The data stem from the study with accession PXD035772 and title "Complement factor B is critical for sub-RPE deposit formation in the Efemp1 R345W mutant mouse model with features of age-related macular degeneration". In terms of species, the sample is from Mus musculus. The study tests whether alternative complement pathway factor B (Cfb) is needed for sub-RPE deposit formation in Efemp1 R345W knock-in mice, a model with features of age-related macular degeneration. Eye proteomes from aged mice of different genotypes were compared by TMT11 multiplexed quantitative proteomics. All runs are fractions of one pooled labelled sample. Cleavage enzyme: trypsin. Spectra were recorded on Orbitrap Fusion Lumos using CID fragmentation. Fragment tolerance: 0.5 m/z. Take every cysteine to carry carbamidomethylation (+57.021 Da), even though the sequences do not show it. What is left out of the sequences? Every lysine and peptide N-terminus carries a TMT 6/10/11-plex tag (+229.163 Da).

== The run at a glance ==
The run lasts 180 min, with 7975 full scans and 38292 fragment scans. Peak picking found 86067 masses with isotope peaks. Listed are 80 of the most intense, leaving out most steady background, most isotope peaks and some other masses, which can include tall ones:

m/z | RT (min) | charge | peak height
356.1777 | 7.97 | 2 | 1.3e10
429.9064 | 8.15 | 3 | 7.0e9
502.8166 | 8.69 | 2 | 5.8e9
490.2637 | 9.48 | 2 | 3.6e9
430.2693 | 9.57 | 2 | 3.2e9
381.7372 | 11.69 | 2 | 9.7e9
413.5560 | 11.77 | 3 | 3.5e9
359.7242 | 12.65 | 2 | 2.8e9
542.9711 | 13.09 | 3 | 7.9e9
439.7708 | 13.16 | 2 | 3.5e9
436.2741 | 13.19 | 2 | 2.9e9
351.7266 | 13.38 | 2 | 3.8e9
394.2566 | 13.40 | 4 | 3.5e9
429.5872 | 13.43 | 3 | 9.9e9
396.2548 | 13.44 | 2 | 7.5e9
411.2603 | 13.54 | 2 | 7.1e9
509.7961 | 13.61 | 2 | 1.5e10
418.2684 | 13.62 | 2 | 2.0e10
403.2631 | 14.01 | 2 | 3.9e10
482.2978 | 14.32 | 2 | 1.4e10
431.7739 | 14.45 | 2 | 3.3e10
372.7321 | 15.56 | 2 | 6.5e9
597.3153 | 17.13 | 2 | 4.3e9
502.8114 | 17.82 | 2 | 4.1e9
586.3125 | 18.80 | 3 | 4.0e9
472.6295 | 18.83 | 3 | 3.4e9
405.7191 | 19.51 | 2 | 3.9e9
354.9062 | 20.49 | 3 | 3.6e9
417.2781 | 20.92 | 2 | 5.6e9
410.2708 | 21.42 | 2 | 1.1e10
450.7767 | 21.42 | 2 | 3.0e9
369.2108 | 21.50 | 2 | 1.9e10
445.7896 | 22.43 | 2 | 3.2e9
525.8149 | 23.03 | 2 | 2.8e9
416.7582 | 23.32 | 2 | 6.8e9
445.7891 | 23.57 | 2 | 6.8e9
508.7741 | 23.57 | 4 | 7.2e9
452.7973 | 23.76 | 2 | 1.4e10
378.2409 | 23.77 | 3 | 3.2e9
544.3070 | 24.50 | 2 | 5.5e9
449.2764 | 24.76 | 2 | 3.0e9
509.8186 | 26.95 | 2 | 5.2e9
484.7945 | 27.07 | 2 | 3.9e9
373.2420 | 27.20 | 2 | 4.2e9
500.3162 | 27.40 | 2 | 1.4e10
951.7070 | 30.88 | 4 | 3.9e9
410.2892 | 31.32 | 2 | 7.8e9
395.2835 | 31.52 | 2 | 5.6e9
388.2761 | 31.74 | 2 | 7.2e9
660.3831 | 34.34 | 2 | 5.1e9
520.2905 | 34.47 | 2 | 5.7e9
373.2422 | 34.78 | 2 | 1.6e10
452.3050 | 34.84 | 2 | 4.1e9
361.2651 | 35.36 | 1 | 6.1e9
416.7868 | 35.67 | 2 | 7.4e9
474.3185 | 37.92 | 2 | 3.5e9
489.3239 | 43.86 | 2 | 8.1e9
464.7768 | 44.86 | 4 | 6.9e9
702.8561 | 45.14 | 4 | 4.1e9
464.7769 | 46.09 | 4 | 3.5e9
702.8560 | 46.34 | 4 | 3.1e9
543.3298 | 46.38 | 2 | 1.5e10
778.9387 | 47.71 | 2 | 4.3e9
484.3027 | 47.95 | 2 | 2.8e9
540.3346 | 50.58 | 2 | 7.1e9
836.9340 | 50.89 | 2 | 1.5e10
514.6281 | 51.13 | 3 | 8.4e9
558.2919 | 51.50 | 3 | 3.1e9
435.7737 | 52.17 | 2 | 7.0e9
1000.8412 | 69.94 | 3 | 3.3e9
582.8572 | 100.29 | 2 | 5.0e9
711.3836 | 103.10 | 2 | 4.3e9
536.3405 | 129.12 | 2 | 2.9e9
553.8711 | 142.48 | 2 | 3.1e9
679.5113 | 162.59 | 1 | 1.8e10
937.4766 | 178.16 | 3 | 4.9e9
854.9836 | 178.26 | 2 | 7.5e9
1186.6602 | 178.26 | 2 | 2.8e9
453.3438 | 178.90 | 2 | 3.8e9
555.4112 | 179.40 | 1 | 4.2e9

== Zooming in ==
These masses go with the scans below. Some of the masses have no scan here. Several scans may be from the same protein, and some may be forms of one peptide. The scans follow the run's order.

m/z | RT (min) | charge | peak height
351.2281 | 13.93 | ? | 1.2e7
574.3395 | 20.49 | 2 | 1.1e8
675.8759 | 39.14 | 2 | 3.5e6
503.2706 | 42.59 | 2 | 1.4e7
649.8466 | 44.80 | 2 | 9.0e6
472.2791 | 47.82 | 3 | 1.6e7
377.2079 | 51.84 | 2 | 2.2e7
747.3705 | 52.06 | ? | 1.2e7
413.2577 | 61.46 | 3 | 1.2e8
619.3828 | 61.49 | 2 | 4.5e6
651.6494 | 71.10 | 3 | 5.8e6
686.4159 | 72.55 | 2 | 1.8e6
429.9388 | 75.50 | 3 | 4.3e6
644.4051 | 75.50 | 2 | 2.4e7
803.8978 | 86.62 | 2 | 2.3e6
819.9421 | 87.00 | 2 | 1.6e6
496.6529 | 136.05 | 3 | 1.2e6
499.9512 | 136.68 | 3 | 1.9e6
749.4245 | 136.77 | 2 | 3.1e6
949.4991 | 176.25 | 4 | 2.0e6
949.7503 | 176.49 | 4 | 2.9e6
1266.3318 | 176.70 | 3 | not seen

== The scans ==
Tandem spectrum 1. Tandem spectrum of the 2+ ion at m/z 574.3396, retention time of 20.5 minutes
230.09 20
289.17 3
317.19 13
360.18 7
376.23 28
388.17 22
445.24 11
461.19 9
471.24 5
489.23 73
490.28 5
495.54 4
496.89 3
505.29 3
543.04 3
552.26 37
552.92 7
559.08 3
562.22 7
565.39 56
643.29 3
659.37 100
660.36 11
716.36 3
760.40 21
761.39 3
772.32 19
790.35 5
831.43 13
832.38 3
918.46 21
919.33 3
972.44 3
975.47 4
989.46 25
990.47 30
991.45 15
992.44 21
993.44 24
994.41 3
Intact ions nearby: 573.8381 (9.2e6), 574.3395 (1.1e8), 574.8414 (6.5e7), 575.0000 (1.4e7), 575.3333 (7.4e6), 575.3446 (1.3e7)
Candidate sequences:
  SATPGEK	0.99
Protein: Nascent polypeptide-associated complex subunit alpha, muscle-specific form (Naca, P70670)
Interpreted peaks: 659.37 y(4); 489.23 b(3); 565.39 prec-H2O++; 376.23 y(1); 388.17 b(2); 760.40 y(5); 772.32 b(6); 317.19 b(1); 831.43 y(6); 660.36 y(4) M+1; 461.19 a(3); 360.18 a(2); 562.22 y(3); 490.28 b(3) M+1; 471.24 b(3)-H2O; 505.29 y(2); 761.39 y(5) M+1; 289.17 a(1); 832.38 y(6) M+1; 643.29 b(5)

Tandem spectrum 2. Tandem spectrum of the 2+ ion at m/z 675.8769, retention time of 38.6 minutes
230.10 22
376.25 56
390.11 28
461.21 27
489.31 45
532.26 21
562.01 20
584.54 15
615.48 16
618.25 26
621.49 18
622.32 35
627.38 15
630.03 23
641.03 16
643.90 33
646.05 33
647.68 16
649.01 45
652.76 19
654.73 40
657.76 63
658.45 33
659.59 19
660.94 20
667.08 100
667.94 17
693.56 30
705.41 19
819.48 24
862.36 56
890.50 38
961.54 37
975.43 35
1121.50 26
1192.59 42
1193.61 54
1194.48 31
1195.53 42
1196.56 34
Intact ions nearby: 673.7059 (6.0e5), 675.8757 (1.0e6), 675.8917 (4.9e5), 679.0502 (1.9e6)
Candidate sequences:
  CAANSEIK	0.99
Protein: a variant or close relative of Zinc finger protein 638 (Znf638, Q61464)
Interpreted peaks: 667.08 prec-H2O++; 862.36 b(6); 376.25 y(1); 489.31 y(2); 890.50 y(6); 961.54 y(7); 975.43 b(7); 390.11 b(1); 461.21 b(2); 618.25 y(3) or a(4); 819.48 y(5); 532.26 b(3); 705.41 y(4)

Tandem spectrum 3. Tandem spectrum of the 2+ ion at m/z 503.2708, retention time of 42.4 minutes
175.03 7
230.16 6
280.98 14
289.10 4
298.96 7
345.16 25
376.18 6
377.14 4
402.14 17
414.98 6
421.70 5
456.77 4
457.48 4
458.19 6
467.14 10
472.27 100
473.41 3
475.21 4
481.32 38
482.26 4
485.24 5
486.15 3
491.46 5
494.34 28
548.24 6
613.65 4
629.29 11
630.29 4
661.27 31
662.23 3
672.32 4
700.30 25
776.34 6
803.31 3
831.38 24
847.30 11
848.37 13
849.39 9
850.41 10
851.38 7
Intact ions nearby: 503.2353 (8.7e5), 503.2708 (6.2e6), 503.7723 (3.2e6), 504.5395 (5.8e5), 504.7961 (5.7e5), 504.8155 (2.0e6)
Candidate sequences:
  DIGNAMR	0.99
Protein: Collagen alpha-5(VI) chain (Col6a5, A6H584)
Interpreted peaks: 661.27 y(6); 494.34 prec-H2O++; 345.16 b(1); 700.30 b(5); 831.38 b(6); 629.29 b(4); 175.03 y(1); 458.19 b(2); 548.24 y(5); 377.14 y(3); 289.10 y(2)-NH3; 630.29 b(4) M+1; 672.32 a(5); 662.23 y(6) M+1

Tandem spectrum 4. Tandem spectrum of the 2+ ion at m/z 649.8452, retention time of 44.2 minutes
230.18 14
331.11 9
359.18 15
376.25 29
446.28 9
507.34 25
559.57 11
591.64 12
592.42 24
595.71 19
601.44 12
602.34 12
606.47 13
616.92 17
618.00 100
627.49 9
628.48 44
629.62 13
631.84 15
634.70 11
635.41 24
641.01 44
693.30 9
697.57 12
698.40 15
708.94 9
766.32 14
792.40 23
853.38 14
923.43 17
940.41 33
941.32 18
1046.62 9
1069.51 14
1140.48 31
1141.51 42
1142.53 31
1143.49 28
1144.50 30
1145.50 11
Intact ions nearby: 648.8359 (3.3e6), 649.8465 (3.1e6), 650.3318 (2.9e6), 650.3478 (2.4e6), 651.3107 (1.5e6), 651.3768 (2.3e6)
Candidate sequences:
  ESSCVMK	0.99
Protein: Voltage-dependent calcium channel subunit alpha-2/delta-2 (Cacna2d2, Q6PHS9)
Interpreted peaks: 641.01 prec-H2O++; 940.41 y(6); 376.25 y(1); 507.34 y(2); 792.40 b(5); 941.32 y(6) M+1; 923.43 b(6); 359.18 b(1); 853.38 y(5); 766.32 y(4); 606.47 y(3); 446.28 b(2); 331.11 a(1); 693.30 b(4)

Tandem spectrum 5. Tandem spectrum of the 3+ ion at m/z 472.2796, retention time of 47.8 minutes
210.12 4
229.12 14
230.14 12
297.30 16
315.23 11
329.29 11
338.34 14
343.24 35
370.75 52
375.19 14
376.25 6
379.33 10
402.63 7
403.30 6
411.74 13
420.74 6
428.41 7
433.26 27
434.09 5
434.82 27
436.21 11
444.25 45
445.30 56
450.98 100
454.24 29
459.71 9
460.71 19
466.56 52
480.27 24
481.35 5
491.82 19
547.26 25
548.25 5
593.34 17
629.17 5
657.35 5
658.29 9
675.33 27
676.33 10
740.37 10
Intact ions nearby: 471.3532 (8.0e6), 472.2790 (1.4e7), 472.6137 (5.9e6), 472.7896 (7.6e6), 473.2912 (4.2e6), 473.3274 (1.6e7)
Candidate sequences:
  IHLM(+15.99)QNGK	0.99
Protein: Synaptotagmin-1 (Syt1, P46096) (or a close relative)
Interpreted peaks: 370.75 b(4)++; 466.56 prec-H2O+++; 343.24 b(1); 434.82 b(5)++; 433.26 y(2); 675.33 y(4); 547.26 y(3); 480.27 b(2); 491.82 b(6)++; 593.34 b(3); 297.30 b(3)++; 338.34 y(4)++; 411.74 y(5)++; 315.23 a(1); 740.37 b(4); 676.33 y(4) M+1; 658.29 y(4)-NH3; 402.63 y(5)-H2O++; 434.09 y(2) M+1; 481.35 b(2) M+1; 548.25 y(3) M+1

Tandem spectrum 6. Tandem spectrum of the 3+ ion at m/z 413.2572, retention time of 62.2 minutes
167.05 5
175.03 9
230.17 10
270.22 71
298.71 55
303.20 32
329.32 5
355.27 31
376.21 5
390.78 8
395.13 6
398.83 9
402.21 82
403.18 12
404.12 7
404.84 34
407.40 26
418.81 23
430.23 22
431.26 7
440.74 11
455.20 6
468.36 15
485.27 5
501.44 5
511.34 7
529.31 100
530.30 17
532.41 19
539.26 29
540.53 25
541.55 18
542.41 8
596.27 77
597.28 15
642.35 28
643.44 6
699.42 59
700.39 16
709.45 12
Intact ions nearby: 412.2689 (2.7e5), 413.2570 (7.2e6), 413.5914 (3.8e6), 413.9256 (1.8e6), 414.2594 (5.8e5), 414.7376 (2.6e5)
Candidate sequences:
  VTVLGHVQR	0.99
Protein: ATP-dependent 6-phosphofructokinase, muscle type (Pfkm, P47857) (or a close relative)
Interpreted peaks: 529.31 b(3); 402.21 y(3); 596.27 y(5); 270.22 y(4)++; 699.42 b(5); 298.71 y(5)++; 404.84 y(7)++; 303.20 y(2); 355.27 y(6)++; 539.26 y(4); 642.35 b(4); 407.40 prec-H2O+++; 418.81 b(6)++; 430.23 b(2); 532.41 b(8)++; 530.30 b(3) M+1; 700.39 b(5) M+1; 468.36 b(7)++; 597.28 y(5) M+1; 709.45 y(6); 403.18 y(3) M+1; 175.03 y(1); 511.34 b(3)-H2O; 431.26 b(2) M+1; 643.44 b(4) M+1; 455.20 y(8)++; 501.44 a(3); 329.32 b(1)

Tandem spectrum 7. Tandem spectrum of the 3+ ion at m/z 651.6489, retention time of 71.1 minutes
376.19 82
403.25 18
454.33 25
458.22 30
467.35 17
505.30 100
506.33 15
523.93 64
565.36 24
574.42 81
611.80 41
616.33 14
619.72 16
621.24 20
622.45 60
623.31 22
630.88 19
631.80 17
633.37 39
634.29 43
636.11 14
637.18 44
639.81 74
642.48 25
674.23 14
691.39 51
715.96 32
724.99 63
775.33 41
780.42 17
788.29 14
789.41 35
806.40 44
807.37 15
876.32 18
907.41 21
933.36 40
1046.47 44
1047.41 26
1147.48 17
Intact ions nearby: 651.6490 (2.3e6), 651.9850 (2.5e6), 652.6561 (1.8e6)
Candidate sequences:
  DDDAETGLTDGEEK	0.99
Protein: Synaptotagmin-1 (Syt1, P46096)
Interpreted peaks: 505.30 y(2); 376.19 y(1); 574.42 b(9)++; 523.93 b(8)++; 724.99 b(12)++; 691.39 y(4); 1046.47 b(8); 806.40 y(5); 634.29 y(3); 775.33 b(5); 933.36 b(7); 789.41 b(13)++; 715.96 b(12)-H2O++; 458.22 b(7)-H2O++; 1047.41 b(8) M+1; 454.33 y(6)++; 565.36 b(9)-H2O++; 907.41 y(6); 876.32 b(6); 1147.48 b(9); 780.42 b(13)-H2O++; 467.35 b(7)++; 807.37 y(5) M+1; 506.33 y(2) M+1; 616.33 y(3)-H2O; 788.29 y(5)-H2O

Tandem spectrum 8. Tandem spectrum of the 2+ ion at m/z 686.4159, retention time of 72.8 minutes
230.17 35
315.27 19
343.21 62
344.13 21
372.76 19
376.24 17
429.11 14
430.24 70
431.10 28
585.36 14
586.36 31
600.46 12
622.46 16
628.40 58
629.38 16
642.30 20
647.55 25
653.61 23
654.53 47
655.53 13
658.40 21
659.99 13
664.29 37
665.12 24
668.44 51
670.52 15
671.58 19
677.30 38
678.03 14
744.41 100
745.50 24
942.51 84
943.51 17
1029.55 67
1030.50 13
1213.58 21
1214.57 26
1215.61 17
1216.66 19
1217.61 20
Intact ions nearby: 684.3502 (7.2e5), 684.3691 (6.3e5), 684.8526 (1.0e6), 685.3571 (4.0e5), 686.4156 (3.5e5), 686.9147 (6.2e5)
Candidate sequences:
  LSPTPPSSK	0.99
Protein: Nascent polypeptide-associated complex subunit alpha, muscle-specific form (Naca, P70670)
Interpreted peaks: 744.41 y(5); 942.51 y(7); 430.24 b(2); 1029.55 y(8); 343.21 b(1); 628.40 b(4); 677.30 prec-H2O++; 431.10 b(2) M+1; 647.55 y(4); 745.50 y(5) M+1; 315.27 a(1); 372.76 y(5)++; 376.24 y(1); 943.51 y(7) M+1; 1030.50 y(8) M+1

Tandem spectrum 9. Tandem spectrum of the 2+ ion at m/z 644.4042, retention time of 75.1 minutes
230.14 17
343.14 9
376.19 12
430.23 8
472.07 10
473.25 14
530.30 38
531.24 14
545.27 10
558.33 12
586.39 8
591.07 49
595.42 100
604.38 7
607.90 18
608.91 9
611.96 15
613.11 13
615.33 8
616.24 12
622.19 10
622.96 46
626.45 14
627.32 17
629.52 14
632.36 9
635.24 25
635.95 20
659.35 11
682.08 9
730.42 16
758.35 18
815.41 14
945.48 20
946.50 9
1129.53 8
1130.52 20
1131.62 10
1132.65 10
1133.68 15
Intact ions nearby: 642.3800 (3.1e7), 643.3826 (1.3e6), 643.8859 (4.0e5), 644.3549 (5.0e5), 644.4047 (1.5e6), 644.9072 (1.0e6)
Candidate sequences:
  LSQTVGPK	0.99
Protein: Nascent polypeptide-associated complex subunit alpha, muscle-specific form (Naca, P70670)
Interpreted peaks: 530.30 y(3) or a(3); 635.24 prec-H2O++; 945.48 y(7); 758.35 b(5); 730.42 y(5); 815.41 b(6); 473.25 y(2); 376.19 y(1); 558.33 b(3); 659.35 b(4); 343.14 b(1); 946.50 y(7) M+1; 430.23 b(2)

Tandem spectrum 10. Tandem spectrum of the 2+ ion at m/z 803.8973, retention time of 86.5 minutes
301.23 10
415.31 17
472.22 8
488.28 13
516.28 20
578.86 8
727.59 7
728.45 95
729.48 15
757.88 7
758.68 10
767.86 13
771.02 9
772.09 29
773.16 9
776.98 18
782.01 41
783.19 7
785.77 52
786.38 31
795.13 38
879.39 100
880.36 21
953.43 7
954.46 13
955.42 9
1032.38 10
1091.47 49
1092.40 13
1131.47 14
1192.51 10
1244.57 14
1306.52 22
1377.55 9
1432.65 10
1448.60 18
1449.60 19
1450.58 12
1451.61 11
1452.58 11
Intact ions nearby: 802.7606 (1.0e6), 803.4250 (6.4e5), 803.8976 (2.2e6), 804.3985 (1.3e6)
Candidate sequences:
  ANTPDSGCVLGMR	0.99
Protein: ATP-dependent 6-phosphofructokinase, muscle type (Pfkm, P47857)
Interpreted peaks: 879.39 y(8); 728.45 b(5); 1091.47 y(10); 795.13 prec-H2O++; 1306.52 y(12); 880.36 y(8) M+1; 516.28 b(3); 415.31 b(2); 729.48 b(5) M+1; 1131.47 b(9); 1244.57 b(10); 488.28 a(3); 1092.40 y(10) M+1; 1432.65 b(12); 1192.51 y(11); 1032.38 b(8); 301.23 b(1)

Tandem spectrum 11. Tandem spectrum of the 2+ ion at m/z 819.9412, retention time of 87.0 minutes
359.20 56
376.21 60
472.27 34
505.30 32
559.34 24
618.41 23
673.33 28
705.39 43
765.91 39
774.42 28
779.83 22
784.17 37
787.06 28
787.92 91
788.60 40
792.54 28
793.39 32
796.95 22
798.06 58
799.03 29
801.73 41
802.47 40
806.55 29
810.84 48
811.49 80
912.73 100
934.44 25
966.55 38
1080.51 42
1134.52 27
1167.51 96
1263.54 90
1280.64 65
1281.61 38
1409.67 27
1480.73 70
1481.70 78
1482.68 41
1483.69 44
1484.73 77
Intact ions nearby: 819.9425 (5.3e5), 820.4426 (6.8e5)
Candidate sequences:
  ELSNCTSLEK	0.99
Protein: Leucine-rich repeat-containing protein 39 (Lrrc39, Q8BGI7)
Interpreted peaks: 1167.51 y(8); 1263.54 b(9); 1280.64 y(9); 376.21 y(1); 359.20 b(1); 810.84 prec-H2O++; 705.39 y(4); 1080.51 y(7); 966.55 y(6); 1281.61 y(9) M+1; 472.27 b(2); 505.30 y(2); 806.55 y(5); 673.33 b(4); 1134.52 b(8); 934.44 b(6); 559.34 b(3); 618.41 y(3)

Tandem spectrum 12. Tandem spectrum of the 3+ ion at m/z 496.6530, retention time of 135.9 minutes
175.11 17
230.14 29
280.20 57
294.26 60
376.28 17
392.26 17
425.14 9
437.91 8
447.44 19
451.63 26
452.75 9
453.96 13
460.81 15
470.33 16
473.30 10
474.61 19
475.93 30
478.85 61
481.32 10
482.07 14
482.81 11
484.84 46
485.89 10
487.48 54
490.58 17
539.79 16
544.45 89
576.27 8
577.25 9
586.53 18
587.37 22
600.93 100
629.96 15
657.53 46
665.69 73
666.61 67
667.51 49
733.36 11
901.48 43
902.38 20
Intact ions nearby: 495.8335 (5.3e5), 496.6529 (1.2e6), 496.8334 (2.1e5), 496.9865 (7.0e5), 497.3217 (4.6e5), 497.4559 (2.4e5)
Candidate sequences:
  KPAFANLLR	0.99
Protein: Type 2 lactosamine alpha-2,3-sialyltransferase (St3gal6, Q8VIB3)
Interpreted peaks: 600.93 b(7)++; 544.45 b(6)++; 487.48 b(5)++; 657.53 b(8)++; 901.48 y(8); 451.63 b(4)++ or y(8)++; 587.37 b(1); 902.38 y(8) M+1; 175.11 y(1); 490.58 prec-H2O+++; 733.36 y(6)

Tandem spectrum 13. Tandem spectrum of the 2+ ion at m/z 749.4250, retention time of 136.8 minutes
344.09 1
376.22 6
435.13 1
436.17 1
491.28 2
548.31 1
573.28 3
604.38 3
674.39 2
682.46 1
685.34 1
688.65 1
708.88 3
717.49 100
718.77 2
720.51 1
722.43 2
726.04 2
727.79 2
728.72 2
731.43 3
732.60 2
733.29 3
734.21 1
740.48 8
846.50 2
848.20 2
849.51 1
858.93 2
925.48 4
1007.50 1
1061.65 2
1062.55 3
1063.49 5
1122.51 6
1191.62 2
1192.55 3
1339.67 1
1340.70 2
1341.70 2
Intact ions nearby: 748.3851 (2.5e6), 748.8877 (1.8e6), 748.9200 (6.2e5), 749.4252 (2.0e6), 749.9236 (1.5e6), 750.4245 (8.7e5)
Candidate sequences:
  NFIELM(+15.99)EK	0.90
Protein: Voltage-dependent calcium channel subunit alpha-2/delta-2 (Cacna2d2, Q6PHS9)
Interpreted peaks: 740.48 prec-H2O++; 376.22 y(1); 1122.51 b(7); 604.38 b(3); 733.29 b(4); 846.50 b(5); 734.21 b(4) M+1

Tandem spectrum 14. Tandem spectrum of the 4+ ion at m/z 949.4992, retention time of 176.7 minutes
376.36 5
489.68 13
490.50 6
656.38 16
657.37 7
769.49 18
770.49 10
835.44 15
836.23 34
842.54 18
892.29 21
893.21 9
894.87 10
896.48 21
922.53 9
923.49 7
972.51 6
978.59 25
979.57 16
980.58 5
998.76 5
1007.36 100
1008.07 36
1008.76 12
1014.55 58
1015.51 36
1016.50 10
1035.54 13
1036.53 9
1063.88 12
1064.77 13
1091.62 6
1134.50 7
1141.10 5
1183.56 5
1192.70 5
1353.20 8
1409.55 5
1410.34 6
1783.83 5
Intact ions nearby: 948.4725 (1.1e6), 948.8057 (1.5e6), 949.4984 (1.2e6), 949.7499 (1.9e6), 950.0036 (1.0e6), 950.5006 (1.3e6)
Candidate sequences:
  PGEATETVPATEQELPQPQAETAVLPM(+15.99)SSALK	0.90
Protein: Nascent polypeptide-associated complex subunit alpha, muscle-specific form (Naca, P70670)
Interpreted peaks: 1007.36 y(17)++; 1014.55 b(8); 1015.51 b(8) M+1; 978.59 y(7); 892.29 b(15)++; 979.57 y(7) M+1; 835.44 b(14)++; 489.68 y(7)++ or y(2); 1063.88 y(18)++; 894.87 y(15)++; 1091.62 y(8); 376.36 y(1); 1409.55 b(25)++

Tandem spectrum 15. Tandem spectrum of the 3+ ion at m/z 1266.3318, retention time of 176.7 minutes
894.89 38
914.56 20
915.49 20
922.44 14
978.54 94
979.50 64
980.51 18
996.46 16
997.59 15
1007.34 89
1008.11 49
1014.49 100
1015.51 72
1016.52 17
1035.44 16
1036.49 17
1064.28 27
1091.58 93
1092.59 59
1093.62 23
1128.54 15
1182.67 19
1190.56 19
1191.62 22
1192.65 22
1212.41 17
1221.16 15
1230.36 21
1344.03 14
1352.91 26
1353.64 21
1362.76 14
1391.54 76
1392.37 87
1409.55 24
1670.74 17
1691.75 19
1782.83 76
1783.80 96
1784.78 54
Candidate sequences:
  PGEATETVPATEQELPQPQAETAVLPM(+15.99)SSALK selected as M+2	0.50
  PGEATETVPATEQELPQPQAETAVLP(+15.99)MSSALK selected as M+2	0.15
  PGEATETVPATEQELPQPQ(+0.98)AETAVLPM(+15.99)SSALK selected as M+1	0.15
Protein: Nascent polypeptide-associated complex subunit alpha, muscle-specific form (Naca, P70670)
Interpreted peaks, taking the likeliest candidate: 1014.49 b(8); 1783.80 b(15) M+1; 978.54 y(7); 1091.58 y(8); 1007.34 y(17)++; 1391.54 y(24)++; 1782.83 b(15); 1015.51 b(8) M+1; 979.50 y(7) M+1; 1092.59 y(8) M+1; 1352.91 b(24)++; 1409.55 b(25)++; 1190.56 y(9); 1182.67 b(10); 996.46 b(8)-H2O; 1128.54 y(19)++; 1362.76 y(11)

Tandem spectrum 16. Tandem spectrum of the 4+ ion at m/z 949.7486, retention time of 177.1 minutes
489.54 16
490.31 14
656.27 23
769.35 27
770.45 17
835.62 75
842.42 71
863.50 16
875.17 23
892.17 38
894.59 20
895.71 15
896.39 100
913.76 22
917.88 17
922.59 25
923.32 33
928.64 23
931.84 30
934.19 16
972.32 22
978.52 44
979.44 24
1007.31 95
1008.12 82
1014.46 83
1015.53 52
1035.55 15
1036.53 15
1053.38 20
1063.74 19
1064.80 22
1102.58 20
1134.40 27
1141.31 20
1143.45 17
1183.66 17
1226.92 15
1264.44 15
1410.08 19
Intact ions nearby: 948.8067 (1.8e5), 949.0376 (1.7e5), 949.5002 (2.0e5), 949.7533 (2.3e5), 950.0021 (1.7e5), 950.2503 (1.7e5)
Candidate sequences:
  PGEATETVPATEQELPQPQAETAVLPM(+15.99)SSALK selected as M+1	0.50
Protein: Nascent polypeptide-associated complex subunit alpha, muscle-specific form (Naca, P70670), if the peptide is right
Interpreted peaks: 1007.31 y(17)++; 1014.46 b(8); 835.62 b(14)++; 1015.53 b(8) M+1; 978.52 y(7); 892.17 b(15)++; 931.84 b(16)-H2O++; 979.44 y(7) M+1; 1053.38 b(18)++; 894.59 y(15)++; 1063.74 y(18)++; 863.50 y(6)-H2O; 489.54 y(2)

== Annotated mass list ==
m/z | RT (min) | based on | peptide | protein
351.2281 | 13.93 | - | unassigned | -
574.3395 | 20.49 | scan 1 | SATPGEK | Naca
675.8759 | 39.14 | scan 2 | CAANSEIK | a variant or close relative of Znf638
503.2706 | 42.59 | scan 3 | DIGNAMR | Col6a5
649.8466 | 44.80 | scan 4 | ESSCVMK | Cacna2d2
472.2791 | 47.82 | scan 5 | IHLM(+15.99)QNGK | Syt1 (or a close relative)
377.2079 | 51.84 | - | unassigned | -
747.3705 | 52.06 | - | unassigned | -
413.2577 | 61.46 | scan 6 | VTVLGHVQR | Pfkm (or a close relative)
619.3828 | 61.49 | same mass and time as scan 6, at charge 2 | VTVLGHVQR | Pfkm (or a close relative)
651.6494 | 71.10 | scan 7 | DDDAETGLTDGEEK | Syt1
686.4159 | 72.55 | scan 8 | LSPTPPSSK | Naca
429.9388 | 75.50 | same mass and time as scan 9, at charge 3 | LSQTVGPK | Naca
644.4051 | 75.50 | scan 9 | LSQTVGPK | Naca
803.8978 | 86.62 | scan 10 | ANTPDSGCVLGMR | Pfkm
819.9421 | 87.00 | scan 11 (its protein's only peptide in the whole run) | ELSNCTSLEK | Lrrc39 (rests on one peptide)
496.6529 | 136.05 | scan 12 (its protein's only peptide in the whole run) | KPAFANLLR | St3gal6 (rests on one peptide)
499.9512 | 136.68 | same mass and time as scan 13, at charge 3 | NFIELM(+15.99)EK | Cacna2d2
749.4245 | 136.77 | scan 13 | NFIELM(+15.99)EK | Cacna2d2
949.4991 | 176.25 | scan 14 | PGEATETVPATEQELPQPQAETAVLPM(+15.99)SSALK | Naca
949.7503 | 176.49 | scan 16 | PGEATETVPATEQELPQPQAETAVLPM(+15.99)SSALK selected as M+1 (uncertain) | Naca, if the peptide is right
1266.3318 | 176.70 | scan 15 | PGEATETVPATEQELPQPQAETAVLPM(+15.99)SSALK selected as M+2 (modification uncertain) | Naca

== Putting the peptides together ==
- Scans 1, 8, 9, 14 and 15: 4 peptides of Nascent polypeptide-associated complex subunit alpha, muscle-specific form (Naca, P70670). These scans cover residues 2-33, 745-753, 1064-1070 and 1436-1443 of its 2187 residues. Scan 16 may belong here too.
- Scans 4 and 13: 2 peptides of Voltage-dependent calcium channel subunit alpha-2/delta-2 (Cacna2d2, Q6PHS9). These scans cover residues 710-717 and 1013-1019 of its 1154 residues.
- Scans 5 and 7: 2 peptides of Synaptotagmin-1 (Syt1, P46096). These scans cover residues 120-133 and 314-321 of its 421 residues. 1 of the peptides could also come from a close relative.
- Scans 6 and 10: 2 peptides of ATP-dependent 6-phosphofructokinase, muscle type (Pfkm, P47857). These scans cover residues 293-301 and 702-714 of its 780 residues. 1 of the peptides could also come from a close relative.